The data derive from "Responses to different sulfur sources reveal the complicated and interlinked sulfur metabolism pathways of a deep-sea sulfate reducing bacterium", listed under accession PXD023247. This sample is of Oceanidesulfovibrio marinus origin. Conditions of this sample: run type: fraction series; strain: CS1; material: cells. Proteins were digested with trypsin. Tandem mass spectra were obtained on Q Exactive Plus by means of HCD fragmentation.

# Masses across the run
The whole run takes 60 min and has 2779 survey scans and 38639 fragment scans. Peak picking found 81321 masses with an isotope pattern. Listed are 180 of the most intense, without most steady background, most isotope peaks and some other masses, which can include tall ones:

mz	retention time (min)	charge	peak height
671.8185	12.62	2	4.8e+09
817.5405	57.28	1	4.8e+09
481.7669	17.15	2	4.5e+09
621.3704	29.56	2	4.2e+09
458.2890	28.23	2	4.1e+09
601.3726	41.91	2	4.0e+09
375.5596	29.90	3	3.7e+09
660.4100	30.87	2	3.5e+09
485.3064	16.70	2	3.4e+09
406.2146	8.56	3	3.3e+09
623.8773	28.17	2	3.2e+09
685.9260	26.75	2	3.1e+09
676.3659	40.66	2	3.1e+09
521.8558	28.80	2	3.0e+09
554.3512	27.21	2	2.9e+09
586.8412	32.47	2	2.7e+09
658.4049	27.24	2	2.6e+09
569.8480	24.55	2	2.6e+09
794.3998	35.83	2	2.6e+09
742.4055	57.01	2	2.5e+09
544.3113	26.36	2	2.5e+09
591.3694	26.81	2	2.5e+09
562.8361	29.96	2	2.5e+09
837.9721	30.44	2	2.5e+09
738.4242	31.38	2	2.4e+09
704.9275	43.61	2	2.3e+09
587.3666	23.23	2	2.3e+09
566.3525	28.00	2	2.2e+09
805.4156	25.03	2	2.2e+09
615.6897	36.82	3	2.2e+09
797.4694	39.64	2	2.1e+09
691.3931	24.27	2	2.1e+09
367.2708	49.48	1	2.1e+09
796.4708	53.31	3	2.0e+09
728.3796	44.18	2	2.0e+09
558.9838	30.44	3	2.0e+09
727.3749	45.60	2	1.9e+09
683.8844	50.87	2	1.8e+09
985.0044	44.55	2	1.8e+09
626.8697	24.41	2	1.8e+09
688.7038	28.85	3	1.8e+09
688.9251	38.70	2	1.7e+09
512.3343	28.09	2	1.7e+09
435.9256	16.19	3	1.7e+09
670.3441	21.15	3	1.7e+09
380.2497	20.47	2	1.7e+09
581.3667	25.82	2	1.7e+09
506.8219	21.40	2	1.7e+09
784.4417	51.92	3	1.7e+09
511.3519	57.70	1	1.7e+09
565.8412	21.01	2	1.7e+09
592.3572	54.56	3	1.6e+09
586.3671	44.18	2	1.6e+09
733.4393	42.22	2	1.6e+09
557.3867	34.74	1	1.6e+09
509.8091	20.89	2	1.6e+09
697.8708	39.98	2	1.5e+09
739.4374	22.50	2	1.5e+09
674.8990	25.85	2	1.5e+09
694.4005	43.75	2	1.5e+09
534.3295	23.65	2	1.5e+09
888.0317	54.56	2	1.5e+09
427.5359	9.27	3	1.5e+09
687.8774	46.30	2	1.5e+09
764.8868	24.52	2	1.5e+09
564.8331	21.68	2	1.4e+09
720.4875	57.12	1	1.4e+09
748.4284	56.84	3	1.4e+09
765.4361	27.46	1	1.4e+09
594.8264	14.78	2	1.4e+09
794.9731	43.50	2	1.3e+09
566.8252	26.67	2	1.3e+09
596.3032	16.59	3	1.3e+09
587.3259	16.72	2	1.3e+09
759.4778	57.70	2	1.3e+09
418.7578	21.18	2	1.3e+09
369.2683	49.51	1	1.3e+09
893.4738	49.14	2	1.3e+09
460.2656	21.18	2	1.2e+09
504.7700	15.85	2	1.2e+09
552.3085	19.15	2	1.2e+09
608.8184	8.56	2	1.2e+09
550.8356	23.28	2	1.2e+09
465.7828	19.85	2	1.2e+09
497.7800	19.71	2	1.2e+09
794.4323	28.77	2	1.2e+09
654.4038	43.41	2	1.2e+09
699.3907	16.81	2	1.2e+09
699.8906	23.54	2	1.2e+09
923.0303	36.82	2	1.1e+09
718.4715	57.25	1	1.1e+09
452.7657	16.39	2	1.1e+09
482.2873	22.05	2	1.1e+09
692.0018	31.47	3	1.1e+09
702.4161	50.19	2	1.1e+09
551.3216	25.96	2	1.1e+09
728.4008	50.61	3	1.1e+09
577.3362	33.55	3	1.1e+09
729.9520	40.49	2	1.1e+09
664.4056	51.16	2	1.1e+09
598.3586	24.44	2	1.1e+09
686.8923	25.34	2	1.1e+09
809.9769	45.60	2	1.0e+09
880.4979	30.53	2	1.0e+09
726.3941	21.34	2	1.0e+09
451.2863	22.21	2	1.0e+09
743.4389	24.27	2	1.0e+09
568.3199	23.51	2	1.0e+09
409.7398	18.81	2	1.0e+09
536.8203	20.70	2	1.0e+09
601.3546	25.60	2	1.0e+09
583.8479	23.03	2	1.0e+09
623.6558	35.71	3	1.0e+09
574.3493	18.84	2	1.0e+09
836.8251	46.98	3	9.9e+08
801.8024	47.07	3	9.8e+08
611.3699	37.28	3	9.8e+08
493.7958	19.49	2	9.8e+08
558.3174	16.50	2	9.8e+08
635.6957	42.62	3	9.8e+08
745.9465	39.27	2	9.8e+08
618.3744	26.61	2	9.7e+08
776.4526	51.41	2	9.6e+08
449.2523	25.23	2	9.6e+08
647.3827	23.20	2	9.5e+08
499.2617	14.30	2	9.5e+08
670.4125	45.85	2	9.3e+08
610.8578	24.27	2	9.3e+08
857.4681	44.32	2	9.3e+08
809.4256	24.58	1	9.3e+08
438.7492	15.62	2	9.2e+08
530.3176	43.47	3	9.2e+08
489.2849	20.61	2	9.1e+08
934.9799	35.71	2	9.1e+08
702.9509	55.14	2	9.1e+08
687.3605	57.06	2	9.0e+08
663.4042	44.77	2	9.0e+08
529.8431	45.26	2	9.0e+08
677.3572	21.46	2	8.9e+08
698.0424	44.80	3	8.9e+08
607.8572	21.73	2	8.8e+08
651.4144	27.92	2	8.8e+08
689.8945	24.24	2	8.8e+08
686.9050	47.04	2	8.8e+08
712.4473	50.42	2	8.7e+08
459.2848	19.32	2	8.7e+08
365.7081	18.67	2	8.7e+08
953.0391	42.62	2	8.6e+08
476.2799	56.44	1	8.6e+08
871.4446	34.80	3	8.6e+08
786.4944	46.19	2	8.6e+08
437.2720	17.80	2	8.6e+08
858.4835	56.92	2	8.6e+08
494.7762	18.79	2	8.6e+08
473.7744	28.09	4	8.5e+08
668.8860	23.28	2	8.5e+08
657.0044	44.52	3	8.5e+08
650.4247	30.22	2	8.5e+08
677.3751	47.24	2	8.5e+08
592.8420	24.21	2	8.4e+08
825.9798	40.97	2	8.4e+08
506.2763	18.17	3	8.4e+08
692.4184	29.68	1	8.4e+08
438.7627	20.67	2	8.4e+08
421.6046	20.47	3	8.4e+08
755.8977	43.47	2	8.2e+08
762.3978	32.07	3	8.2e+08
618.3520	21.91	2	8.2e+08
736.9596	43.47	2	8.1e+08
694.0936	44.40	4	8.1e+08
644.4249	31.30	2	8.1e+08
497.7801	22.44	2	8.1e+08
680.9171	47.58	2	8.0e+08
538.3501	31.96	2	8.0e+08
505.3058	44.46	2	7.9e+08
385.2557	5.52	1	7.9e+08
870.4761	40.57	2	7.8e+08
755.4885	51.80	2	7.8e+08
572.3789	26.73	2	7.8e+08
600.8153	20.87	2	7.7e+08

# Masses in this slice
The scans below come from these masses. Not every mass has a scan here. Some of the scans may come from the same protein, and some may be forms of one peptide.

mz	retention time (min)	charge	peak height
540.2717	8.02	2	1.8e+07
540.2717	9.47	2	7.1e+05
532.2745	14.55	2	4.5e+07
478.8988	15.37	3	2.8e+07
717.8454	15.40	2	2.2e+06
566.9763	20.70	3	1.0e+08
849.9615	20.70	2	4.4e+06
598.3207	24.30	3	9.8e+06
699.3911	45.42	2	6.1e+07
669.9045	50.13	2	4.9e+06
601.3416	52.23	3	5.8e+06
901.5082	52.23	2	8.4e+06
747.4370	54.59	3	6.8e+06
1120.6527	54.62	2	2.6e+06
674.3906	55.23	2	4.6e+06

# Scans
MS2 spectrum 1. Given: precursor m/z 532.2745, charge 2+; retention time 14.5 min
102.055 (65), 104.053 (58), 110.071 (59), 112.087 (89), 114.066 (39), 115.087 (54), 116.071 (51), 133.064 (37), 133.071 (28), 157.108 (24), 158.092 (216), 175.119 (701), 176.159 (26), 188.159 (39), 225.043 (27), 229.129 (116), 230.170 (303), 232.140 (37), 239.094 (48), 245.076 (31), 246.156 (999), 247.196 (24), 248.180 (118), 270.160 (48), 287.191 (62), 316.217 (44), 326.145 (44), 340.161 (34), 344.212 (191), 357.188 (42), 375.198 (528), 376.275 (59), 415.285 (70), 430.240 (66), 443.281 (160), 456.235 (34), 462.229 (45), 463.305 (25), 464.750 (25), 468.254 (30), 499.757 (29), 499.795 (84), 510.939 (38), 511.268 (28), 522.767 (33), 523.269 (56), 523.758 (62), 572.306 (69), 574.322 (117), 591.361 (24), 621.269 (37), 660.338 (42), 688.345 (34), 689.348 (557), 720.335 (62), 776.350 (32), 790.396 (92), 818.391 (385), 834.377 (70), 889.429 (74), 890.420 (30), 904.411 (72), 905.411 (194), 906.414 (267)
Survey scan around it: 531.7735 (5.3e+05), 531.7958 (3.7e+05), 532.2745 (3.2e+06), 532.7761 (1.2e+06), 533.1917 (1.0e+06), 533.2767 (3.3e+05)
Peak assignments: {"y1": 175.12, "y2": 246.16, "y3": 375.20, "y5": 621.27, "y6": 720.34, "b1": 344.21, "b2": 443.28, "b3": 574.32, "b4": 689.35, "b5": 818.39, "b6": 889.43, "y1-H2O": 157.11, "y1-NH3": 158.09, "y2-NH3": 229.13, "y3-H2O": 357.19, "a1": 316.22, "a2": 415.29, "a5": 790.40, "p-H2O^2": 523.27, "p-NH3^2": 523.76, "internal DE": 245.08, "E immonium": 102.06, "M immonium": 104.05, "R-NH3 immonium": 112.09, "cleaved tag": 230.17}
Candidate: [+229.1629]-NVMDEAR
Reliability: 98%

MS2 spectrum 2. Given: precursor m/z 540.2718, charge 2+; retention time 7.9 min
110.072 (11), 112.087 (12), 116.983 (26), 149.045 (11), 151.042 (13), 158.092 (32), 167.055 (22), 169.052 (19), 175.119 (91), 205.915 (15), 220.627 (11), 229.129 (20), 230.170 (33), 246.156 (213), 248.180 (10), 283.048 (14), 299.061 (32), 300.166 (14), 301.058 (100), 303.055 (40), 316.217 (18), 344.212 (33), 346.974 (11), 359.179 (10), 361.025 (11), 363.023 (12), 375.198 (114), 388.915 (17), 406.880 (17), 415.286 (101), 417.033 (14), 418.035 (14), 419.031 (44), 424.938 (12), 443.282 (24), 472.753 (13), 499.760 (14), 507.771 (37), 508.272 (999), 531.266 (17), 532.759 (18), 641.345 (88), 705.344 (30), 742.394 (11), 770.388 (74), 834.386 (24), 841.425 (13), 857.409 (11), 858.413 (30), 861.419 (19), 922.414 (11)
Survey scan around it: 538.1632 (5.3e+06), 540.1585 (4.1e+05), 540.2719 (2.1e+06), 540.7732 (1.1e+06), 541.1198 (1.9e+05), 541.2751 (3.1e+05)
Against scan 1, the neutral mass is about 15.99 Da heavier. Shared peaks include that scan's b1, b2, y1, y2 and y3. Shifted by that mass: scan 1's b4 to 705.34, b5 to 834.39.
Peak assignments: {"y1": 175.12, "y2": 246.16, "y3": 375.20, "b1": 344.21, "b2": 443.28, "b4": 705.34, "b5": 834.39, "y1-NH3": 158.09, "y2-NH3": 229.13, "b4-CH4SO": 641.35, "b5-CH4SO": 770.39, "b6-CH4SO": 841.43, "a1": 316.22, "a2": 415.29, "p-CH4SO^2": 508.27, "p-H2O^2": 531.27, "R-NH3 immonium": 112.09, "cleaved tag": 230.17}
Candidate: [+229.1629]-NVM[+15.9949]DEAR
Reliability: 99%

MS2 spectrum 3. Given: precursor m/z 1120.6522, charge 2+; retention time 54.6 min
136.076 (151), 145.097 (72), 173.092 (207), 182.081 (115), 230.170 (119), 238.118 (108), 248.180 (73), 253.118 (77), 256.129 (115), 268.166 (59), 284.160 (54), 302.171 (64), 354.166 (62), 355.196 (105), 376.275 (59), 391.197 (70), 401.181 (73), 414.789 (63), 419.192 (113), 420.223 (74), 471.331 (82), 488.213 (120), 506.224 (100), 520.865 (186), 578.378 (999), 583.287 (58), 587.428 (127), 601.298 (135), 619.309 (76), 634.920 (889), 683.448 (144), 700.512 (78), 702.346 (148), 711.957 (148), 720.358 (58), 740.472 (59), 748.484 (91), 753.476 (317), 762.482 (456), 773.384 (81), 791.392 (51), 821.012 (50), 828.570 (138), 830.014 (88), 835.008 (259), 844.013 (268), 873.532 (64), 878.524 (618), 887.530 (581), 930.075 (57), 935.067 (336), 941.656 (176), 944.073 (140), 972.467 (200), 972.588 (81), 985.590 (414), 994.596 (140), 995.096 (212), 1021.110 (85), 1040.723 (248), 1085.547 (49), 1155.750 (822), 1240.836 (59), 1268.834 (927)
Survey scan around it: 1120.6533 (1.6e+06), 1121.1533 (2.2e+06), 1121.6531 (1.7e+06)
Peak assignments: {"y1": 182.08, "y2": 253.12, "y3": 354.17, "y9": 972.47, "y10": 1085.55, "b1": 587.43, "b2": 700.51, "b3": 828.57, "b4": 941.66, "b5": 1040.72, "b6": 1155.75, "b7": 1268.83, "b8^2": 683.45, "b9^2": 711.96, "b10^2": 762.48, "b11^2": 844.01, "b12^2": 887.53, "b13^2": 944.07, "b14^2": 994.60, "b10-H2O^2": 753.48, "b11-H2O^2": 835.01, "b12-H2O^2": 878.52, "b13-H2O^2": 935.07, "b14-H2O^2": 985.59, "b15-H2O^2": 1021.11, "a7": 1240.84, "internal TA-CO": 145.10, "internal TA": 173.09, "internal PGT-H2O": 238.12, "internal PGT": 256.13, "internal LPG": 268.17, "internal SLT-H2O": 284.16, "internal SLT": 302.17, "internal PGTY": 419.19, "internal PGTYS": 506.22, "internal PGTYSL": 619.31, "Y immonium": 136.08, "cleaved tag": 230.17, "b14^2+i": 995.10}
Candidate: [+229.1629]-K[+229.1629]LQLVDLPGTYSLTAY
Reliability: 99%

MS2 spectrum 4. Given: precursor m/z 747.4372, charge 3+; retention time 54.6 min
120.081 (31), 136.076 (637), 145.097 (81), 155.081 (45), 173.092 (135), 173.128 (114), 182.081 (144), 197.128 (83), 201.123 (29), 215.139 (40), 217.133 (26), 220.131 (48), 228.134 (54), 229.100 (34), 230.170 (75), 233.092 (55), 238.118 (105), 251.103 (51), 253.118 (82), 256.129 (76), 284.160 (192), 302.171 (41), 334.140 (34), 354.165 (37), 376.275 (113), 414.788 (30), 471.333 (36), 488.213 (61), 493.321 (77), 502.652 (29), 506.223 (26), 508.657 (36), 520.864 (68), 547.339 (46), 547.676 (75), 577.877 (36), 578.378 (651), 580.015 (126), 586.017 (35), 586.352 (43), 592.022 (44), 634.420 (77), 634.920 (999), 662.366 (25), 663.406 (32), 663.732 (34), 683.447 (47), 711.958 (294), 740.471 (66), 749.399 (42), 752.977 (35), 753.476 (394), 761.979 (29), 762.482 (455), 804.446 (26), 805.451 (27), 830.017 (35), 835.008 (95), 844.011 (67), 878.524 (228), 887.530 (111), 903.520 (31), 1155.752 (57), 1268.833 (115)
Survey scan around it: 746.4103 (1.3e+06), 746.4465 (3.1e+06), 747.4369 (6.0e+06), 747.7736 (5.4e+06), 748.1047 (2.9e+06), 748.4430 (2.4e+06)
The same neutral mass as scan 3, at another charge and at about the same time. Shared peaks include scan 3's b8^2, b9^2, b10^2, b11^2, b12^2, y1, y2 and y3.
Peak assignments: {"y1": 182.08, "y2": 253.12, "y3": 354.17, "b3^2": 414.79, "b4^2": 471.33, "b5^2": 520.86, "b6": 1155.75, "b6^2": 578.38, "b7": 1268.83, "b7^2": 634.92, "b8^2": 683.45, "b9^2": 711.96, "b10^2": 762.48, "b11^2": 844.01, "b12^2": 887.53, "b10-H2O^2": 753.48, "b11-H2O^2": 835.01, "b12-H2O^2": 878.52, "internal TA-CO": 145.10, "internal PG": 155.08, "internal TA": 173.09, "internal SL-CO": 173.13, "internal LT-H2O": 197.13, "internal SL": 201.12, "internal LT": 215.14, "internal YS-H2O": 233.09, "internal PGT-H2O": 238.12, "internal YS": 251.10, "internal PGT": 256.13, "internal SLT-H2O": 284.16, "internal SLT": 302.17, "internal PGTYS": 506.22, "Y immonium": 136.08, "cleaved tag": 230.17}
Candidate: [+229.1629]-K[+229.1629]LQLVDLPGTYSLTAY
Reliability: 99%

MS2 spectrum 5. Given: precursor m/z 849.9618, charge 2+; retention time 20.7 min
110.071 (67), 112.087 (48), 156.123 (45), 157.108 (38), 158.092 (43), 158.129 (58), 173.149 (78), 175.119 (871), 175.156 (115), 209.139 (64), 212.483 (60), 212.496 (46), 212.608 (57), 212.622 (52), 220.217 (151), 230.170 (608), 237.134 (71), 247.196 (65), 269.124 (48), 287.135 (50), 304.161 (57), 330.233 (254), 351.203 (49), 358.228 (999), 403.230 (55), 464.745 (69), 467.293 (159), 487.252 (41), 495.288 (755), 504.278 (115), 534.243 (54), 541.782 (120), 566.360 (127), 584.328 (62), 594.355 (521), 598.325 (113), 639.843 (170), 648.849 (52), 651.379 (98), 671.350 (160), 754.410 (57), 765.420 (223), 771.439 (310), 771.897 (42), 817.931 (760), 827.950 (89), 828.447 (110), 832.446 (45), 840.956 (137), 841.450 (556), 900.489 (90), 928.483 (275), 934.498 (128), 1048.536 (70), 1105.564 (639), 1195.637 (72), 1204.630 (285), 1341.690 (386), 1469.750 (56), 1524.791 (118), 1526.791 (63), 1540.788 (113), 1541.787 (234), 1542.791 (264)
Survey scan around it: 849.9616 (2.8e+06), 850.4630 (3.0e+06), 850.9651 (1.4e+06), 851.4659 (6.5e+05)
Peak assignments: {"y1": 175.12, "y2": 304.16, "y3": 403.23, "y4": 504.28, "y7": 771.44, "y8": 934.50, "y9": 1048.54, "y10": 1105.56, "y11": 1204.63, "y12": 1341.69, "y12^2": 671.35, "b1": 358.23, "b2": 495.29, "b3": 594.36, "b4": 651.38, "b5": 765.42, "b6": 928.48, "b6^2": 464.75, "b8^2": 541.78, "b9": 1195.64, "b9^2": 598.33, "b10^2": 648.85, "b12": 1524.79, "y1-H2O": 157.11, "y1-NH3": 158.09, "y2-NH3": 287.14, "y4-NH3": 487.25, "y7-NH3": 754.41, "b10-H2O^2": 639.84, "a1": 330.23, "a2": 467.29, "a3": 566.36, "a6": 900.49, "p-H2O^2": 840.96, "p-NH3^2": 841.45, "internal HV-CO": 209.14, "internal HV": 237.13, "H immonium": 110.07, "R-NH3 immonium": 112.09, "cleaved tag": 230.17}
Candidate: [+229.1629]-QHVGNYPGITVER
Reliability: 99%

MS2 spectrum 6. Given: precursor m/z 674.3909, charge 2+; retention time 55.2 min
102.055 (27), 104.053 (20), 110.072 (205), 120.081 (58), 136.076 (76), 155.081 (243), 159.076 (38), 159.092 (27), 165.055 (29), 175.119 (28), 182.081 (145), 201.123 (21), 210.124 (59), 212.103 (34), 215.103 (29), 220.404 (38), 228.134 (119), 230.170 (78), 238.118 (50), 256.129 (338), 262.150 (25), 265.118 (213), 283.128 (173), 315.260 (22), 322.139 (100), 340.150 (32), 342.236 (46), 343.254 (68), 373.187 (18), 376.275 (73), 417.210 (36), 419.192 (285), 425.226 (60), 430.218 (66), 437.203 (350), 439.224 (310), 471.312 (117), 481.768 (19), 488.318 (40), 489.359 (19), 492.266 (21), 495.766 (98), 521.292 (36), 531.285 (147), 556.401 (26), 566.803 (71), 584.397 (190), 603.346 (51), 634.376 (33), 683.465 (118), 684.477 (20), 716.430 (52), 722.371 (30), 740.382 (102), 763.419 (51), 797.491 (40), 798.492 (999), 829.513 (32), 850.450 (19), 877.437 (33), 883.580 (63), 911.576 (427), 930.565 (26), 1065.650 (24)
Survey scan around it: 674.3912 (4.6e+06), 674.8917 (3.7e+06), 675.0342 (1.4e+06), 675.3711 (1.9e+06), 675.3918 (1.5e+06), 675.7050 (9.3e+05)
Peak assignments: {"y1": 182.08, "y2": 283.13, "y3": 340.15, "y4": 437.20, "b1": 343.25, "b2": 471.31, "b3": 584.40, "b4": 683.47, "b5": 798.49, "b6": 911.58, "b8": 1065.65, "y2-H2O": 265.12, "y3-H2O": 322.14, "y4-H2O": 419.19, "a1": 315.26, "a3": 556.40, "a6": 883.58, "internal PG": 155.08, "internal GT": 159.08, "internal VD": 215.10, "internal PGT-H2O": 238.12, "internal PGT": 256.13, "Y immonium": 136.08, "cleaved tag": 230.17}
Candidate: [+229.1629]-LQLVDLPGTY
Reliability: 99%

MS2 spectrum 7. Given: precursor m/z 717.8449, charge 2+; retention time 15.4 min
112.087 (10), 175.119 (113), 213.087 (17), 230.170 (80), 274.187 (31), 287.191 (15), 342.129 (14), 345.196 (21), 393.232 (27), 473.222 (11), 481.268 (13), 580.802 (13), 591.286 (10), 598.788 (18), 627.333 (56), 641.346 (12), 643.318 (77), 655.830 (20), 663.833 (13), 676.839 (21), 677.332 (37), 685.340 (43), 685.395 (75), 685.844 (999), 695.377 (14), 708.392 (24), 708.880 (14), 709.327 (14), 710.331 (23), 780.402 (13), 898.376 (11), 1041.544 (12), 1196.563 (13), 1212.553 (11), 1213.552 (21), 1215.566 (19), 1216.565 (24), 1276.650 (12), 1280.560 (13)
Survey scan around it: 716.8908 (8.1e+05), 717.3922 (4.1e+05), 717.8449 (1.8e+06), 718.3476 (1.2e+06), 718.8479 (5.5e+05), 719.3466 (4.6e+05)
Peak assignments: {"y1": 175.12, "y4": 591.29, "b1": 287.19, "b6^2": 473.22, "y5-H2O": 710.33, "b5-CH4SO": 780.40, "p-CH4SO^2": 685.84, "p-NH3^2": 709.33, "R-NH3 immonium": 112.09, "cleaved tag": 230.17}
Candidate: [+229.1629]-GM[+15.9949]C[+57.0215]IHTWER
Reliability: 90%

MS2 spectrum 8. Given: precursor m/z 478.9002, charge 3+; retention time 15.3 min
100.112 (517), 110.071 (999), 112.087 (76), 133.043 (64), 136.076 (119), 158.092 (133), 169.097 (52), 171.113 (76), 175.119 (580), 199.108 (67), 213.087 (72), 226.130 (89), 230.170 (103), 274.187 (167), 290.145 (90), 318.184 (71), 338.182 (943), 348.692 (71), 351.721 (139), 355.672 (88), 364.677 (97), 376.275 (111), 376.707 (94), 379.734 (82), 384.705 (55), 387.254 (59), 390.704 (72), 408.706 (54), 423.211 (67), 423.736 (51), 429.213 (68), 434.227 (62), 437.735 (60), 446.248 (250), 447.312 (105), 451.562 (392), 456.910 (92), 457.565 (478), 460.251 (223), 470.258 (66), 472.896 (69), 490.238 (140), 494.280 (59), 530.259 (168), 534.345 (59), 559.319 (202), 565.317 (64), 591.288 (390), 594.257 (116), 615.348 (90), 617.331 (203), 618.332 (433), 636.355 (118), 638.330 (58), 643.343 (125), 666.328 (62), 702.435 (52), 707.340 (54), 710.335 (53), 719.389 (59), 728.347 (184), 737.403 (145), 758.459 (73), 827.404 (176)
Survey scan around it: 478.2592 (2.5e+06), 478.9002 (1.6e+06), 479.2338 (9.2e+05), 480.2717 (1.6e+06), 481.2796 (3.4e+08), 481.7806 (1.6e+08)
Peak assignments: {"y1": 175.12, "y3": 490.24, "y4": 591.29, "y5": 728.35, "y5^2": 364.68, "b2": 434.23, "b3": 594.26, "b4": 707.34, "y1-NH3": 158.09, "y5-H2O": 710.34, "y5-H2O^2": 355.67, "b3-CH4SO": 530.26, "b4-CH4SO": 643.34, "p-CH4SO^3": 457.57, "p-H2O^3": 472.90, "H immonium": 110.07, "R-NH3 immonium": 112.09, "C(cam) immonium": 133.04, "cleaved tag": 230.17}
Candidate: [+229.1629]-GM[+15.9949]C[+57.0215]IHTWER
Reliability: 99%

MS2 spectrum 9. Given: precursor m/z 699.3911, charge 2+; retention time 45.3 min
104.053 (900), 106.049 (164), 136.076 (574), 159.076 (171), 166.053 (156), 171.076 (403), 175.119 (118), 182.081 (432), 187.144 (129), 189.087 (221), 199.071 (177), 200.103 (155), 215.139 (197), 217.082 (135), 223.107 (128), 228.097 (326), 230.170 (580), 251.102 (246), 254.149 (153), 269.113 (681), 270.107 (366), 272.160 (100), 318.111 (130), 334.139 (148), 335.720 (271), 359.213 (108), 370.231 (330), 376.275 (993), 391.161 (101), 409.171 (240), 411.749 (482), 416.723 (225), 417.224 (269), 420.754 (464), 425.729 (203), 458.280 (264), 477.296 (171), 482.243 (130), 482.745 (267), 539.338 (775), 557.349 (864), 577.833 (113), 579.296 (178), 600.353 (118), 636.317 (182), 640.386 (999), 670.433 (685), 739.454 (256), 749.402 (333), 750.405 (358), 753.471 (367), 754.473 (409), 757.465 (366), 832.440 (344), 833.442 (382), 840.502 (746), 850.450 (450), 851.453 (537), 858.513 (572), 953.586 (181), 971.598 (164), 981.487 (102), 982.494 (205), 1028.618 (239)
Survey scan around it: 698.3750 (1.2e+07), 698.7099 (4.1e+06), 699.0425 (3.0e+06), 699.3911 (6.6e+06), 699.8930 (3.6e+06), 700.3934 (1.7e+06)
Peak assignments: {"y1": 182.08, "y2": 269.11, "b1": 359.21, "b2": 458.28, "b3": 557.35, "b4": 670.43, "b5": 757.47, "b6": 858.51, "b7": 971.60, "b8": 1028.62, "y2-H2O": 251.10, "y4-H2O": 409.17, "b3-H2O": 539.34, "b5-H2O": 739.45, "b6-H2O": 840.50, "b7-H2O": 953.59, "internal TLG-H2O": 254.15, "internal TLG": 272.16, "Y immonium": 136.08, "cleaved tag": 230.17}
Candidate: [+229.1629]-EVVISTLGTSY
Reliability: 99%

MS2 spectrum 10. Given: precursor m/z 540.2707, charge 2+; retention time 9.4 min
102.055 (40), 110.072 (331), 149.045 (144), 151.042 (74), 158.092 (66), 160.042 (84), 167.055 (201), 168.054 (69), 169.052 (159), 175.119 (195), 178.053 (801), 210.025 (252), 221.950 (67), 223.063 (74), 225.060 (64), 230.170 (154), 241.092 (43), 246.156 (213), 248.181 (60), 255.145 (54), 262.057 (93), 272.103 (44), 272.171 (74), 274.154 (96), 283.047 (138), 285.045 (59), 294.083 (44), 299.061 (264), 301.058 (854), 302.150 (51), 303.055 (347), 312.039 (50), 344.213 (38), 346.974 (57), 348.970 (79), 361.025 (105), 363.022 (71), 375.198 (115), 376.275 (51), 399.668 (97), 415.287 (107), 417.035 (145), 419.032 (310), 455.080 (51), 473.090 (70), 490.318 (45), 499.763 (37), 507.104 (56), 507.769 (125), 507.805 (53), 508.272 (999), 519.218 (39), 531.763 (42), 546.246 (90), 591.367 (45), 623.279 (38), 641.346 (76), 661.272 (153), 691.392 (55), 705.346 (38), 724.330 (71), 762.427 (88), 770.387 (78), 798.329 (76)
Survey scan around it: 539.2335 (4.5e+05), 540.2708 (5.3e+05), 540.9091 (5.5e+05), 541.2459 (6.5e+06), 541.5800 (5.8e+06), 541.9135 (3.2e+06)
Same precursor as scan 2, but 2 min later. Recurring here: that scan's b1, b4, y1, y2 and y3.
Peak assignments: {"y1": 175.12, "y2": 246.16, "y3": 375.20, "b1": 344.21, "b4": 705.35, "y1-NH3": 158.09, "b4-CH4SO": 641.35, "b5-CH4SO": 770.39, "a2": 415.29, "p-CH4SO^2": 508.27, "p-NH3^2": 531.76, "E immonium": 102.06, "cleaved tag": 230.17}
Candidate: [+229.1629]-NVM[+15.9949]DEAR
Reliability: 55%

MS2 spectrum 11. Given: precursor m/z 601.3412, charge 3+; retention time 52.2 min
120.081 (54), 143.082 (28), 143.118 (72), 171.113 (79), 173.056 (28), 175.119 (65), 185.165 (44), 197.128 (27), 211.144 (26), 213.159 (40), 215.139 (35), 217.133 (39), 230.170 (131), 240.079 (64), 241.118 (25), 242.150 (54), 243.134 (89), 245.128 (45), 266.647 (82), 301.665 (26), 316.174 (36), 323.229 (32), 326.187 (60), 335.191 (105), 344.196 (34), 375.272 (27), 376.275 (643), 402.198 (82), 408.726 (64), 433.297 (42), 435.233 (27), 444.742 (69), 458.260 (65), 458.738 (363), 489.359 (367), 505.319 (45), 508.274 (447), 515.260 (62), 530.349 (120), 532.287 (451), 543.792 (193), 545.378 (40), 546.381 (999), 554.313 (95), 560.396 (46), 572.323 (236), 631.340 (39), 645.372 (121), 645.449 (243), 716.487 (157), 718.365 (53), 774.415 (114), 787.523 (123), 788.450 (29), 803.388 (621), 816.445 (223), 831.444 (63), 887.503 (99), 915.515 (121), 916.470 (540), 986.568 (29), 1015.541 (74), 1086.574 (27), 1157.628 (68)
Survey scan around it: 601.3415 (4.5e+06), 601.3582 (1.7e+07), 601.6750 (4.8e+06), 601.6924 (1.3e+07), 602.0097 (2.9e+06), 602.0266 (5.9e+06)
Peak assignments: {"y1": 175.12, "y3": 435.23, "y4": 532.29, "y4^2": 266.65, "y5": 645.37, "y6": 774.42, "y7": 887.50, "y8": 986.57, "b4": 572.32, "b6": 816.45, "b7": 915.52, "y4-NH3": 515.26, "b4-H2O": 554.31, "a6": 788.45, "internal PFV": 344.20, "F immonium": 120.08, "cleaved tag": 230.17}
Candidate: [+229.1629]-GPSTPFVLELPPYR
Reliability: 99%
Apparently also in the isolation window: [+229.1629]-WSGAGDIVAAVGLK[+229.1629], charge 3, m/z 601.36; its peaks: y1 376.28, y2 489.36, y3 546.38, b4 631.34, y4 645.45, y5 716.49, y6 787.52, b6 803.39, b7 916.47, b8 1015.54, b9 1086.57

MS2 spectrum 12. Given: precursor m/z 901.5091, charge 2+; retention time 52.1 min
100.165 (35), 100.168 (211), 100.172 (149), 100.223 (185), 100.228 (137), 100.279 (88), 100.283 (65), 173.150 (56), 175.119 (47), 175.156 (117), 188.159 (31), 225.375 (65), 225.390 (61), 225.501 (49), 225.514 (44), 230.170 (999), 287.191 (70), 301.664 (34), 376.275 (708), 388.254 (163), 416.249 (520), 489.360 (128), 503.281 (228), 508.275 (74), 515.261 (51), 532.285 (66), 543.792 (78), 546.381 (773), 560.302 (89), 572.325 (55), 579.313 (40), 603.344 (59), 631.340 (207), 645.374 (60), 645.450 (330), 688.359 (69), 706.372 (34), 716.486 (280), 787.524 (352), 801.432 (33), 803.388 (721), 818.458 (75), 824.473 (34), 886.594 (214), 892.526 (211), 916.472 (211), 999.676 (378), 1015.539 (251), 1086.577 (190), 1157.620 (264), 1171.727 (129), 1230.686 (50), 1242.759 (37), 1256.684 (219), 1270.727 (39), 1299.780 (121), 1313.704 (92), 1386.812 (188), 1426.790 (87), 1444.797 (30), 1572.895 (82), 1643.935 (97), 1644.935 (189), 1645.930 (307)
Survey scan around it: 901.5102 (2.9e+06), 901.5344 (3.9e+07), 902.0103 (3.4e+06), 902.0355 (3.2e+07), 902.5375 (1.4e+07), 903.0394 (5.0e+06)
Same neutral mass as scan 11, at another charge and at about the same time. Shared peaks include that scan's b4, y1, y4 and y5.
Peak assignments: {"y1": 175.12, "y4": 532.29, "y5": 645.37, "y10": 1230.69, "b1": 287.19, "b4": 572.33, "b9": 1157.62, "b10": 1270.73, "y4-NH3": 515.26, "y11-H2O": 1313.70, "cleaved tag": 230.17}
Candidate: [+229.1629]-GPSTPFVLELPPYR
Reliability: 90%
Apparently also in the isolation window: [+229.1629]-WSGAGDIVAAVGLK[+229.1629], charge 2, m/z 901.54; its peaks: y1 376.28, y2 489.36, b2 503.28, y3 546.38, b3 560.30, b4 631.34, y4 645.45, b5 688.36, y5 716.49, y6 787.52, b6 803.39, y7 886.59, b7 916.47, y8 999.68, b8 1015.54, b9 1086.58, y10 1171.73, y11 1242.76, b11 1256.68, y12 1299.78, y13 1386.81, b13 1426.79

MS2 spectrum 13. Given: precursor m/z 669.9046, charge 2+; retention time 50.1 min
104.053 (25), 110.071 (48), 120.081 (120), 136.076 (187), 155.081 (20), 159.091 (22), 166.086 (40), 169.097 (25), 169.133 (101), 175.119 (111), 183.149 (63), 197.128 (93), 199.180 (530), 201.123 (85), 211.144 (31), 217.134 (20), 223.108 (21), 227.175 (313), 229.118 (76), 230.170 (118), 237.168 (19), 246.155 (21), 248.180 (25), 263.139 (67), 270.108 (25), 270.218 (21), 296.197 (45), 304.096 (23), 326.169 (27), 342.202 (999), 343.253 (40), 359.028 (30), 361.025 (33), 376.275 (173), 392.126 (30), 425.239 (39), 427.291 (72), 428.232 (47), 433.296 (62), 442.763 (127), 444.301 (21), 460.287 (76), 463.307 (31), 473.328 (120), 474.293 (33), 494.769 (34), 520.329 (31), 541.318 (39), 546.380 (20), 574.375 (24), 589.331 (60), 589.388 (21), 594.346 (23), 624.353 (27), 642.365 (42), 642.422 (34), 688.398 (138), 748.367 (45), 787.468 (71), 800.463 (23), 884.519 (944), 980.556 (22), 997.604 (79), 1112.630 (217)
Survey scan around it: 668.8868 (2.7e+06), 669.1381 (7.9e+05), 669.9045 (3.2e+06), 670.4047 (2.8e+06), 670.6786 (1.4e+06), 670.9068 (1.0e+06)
Peak assignments: {"y1": 175.12, "y2": 246.16, "y4": 460.29, "y5": 589.33, "y6": 688.40, "y7": 787.47, "y8": 884.52, "y8^2": 442.76, "y9": 997.60, "y10": 1112.63, "b2": 227.18, "b3": 342.20, "b9": 980.56, "a2": 199.18, "internal PV-CO": 169.13, "internal LP-CO": 183.15, "internal PV": 197.13, "internal LD-CO": 201.12, "internal LP": 211.14, "internal LD": 229.12, "internal PVV": 296.20, "internal DLP": 326.17, "internal DLPV": 425.24}
Candidate: LLDLPVVETIAR
Reliability: 99%

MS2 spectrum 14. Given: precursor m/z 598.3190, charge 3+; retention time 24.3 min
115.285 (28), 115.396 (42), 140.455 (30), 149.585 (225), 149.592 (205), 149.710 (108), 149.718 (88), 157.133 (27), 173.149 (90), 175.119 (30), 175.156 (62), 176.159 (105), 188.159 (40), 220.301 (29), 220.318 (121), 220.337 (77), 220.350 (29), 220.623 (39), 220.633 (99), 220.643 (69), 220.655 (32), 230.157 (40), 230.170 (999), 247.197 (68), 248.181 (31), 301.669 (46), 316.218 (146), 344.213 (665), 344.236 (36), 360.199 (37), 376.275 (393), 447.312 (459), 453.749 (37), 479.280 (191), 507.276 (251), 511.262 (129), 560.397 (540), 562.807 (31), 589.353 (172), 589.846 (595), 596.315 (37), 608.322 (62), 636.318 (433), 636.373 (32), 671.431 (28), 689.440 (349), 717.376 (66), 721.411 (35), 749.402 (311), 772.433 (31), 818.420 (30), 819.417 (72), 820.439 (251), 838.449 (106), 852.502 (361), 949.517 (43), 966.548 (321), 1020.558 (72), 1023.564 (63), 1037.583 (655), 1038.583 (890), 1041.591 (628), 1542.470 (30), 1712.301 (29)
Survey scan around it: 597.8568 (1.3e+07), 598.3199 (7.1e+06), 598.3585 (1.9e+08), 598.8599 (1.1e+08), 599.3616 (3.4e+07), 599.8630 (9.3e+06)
Peak assignments: no assignments
Candidate: none found

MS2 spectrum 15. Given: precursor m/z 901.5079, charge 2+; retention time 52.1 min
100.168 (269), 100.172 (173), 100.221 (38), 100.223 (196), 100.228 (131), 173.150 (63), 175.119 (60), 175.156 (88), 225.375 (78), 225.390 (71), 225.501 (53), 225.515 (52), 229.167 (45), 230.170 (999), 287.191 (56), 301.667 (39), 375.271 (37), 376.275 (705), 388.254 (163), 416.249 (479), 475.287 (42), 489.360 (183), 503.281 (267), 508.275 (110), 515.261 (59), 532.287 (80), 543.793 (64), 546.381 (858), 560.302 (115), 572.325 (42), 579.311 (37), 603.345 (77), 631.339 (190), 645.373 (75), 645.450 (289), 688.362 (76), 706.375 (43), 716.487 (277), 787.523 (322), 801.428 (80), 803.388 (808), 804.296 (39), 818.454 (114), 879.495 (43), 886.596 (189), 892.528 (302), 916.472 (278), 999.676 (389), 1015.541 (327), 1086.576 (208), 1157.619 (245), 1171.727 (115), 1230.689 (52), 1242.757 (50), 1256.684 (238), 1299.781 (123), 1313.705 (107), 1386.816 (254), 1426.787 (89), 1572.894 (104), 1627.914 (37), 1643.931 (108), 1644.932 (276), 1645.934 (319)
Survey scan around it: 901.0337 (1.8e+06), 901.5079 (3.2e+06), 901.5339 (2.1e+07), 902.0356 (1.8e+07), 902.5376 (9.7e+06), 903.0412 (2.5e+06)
Same neutral mass as scan 11, in a different charge state and at about the same time. The peaks in common include that scan's b4, y1, y4 and y5.
Peak assignments: {"y1": 175.12, "y4": 532.29, "y5": 645.37, "y10": 1230.69, "b1": 287.19, "b4": 572.33, "y4-NH3": 515.26, "cleaved tag": 230.17}
Candidate: [+229.1629]-GPSTPFVLELPPYR
Reliability: 90%
Apparently also in the isolation window: [+229.1629]-WSGAGDIVAAVGLK[+229.1629], charge 2, m/z 901.54; its peaks: y1 376.28, y2 489.36, b2 503.28, y3 546.38, b3 560.30, b4 631.34, y4 645.45, b5 688.36, y5 716.49, y6 787.52, b6 803.39, y7 886.60, b7 916.47, y8 999.68, b8 1015.54, b9 1086.58, b10 1157.62, y10 1171.73, y11 1242.76, b11 1256.68, y12 1299.78, b12 1313.71, y13 1386.82, b13 1426.79

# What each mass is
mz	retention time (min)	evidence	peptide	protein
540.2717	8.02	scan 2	[+229.1629]-NVM[+15.9949]DEAR	feoB
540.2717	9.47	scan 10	[+229.1629]-NVM[+15.9949]DEAR (uncertain)	feoB, if the peptide is right
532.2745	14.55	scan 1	[+229.1629]-NVMDEAR	feoB
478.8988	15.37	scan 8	[+229.1629]-GM[+15.9949]C[+57.0215]IHTWER	feoB
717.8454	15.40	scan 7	[+229.1629]-GM[+15.9949]C[+57.0215]IHTWER	feoB
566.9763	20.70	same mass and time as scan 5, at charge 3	[+229.1629]-QHVGNYPGITVER	feoB
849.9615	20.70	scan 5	[+229.1629]-QHVGNYPGITVER	feoB
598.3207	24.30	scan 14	unknown	-
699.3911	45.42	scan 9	[+229.1629]-EVVISTLGTSY	feoB
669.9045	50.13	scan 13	LLDLPVVETIAR	feoB
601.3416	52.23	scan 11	[+229.1629]-GPSTPFVLELPPYR	feoB
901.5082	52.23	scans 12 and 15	[+229.1629]-GPSTPFVLELPPYR	feoB
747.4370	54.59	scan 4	[+229.1629]-K[+229.1629]LQLVDLPGTYSLTAY	feoB
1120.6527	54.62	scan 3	[+229.1629]-K[+229.1629]LQLVDLPGTYSLTAY	feoB
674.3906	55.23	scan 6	[+229.1629]-LQLVDLPGTY	feoB

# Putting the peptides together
- Scans 1, 2, 3, 4, 5, 6, 7, 8, 9, 11, 12, 13 and 15: 8 peptides of Ferrous iron transport protein B (feoB, A0ABX6NGD5). These scans cover residues 29-41, 52-67, 117-123, 137-148, 494-507, 513-521 and 639-649 of its 731 residues. Scan 10 may belong here too.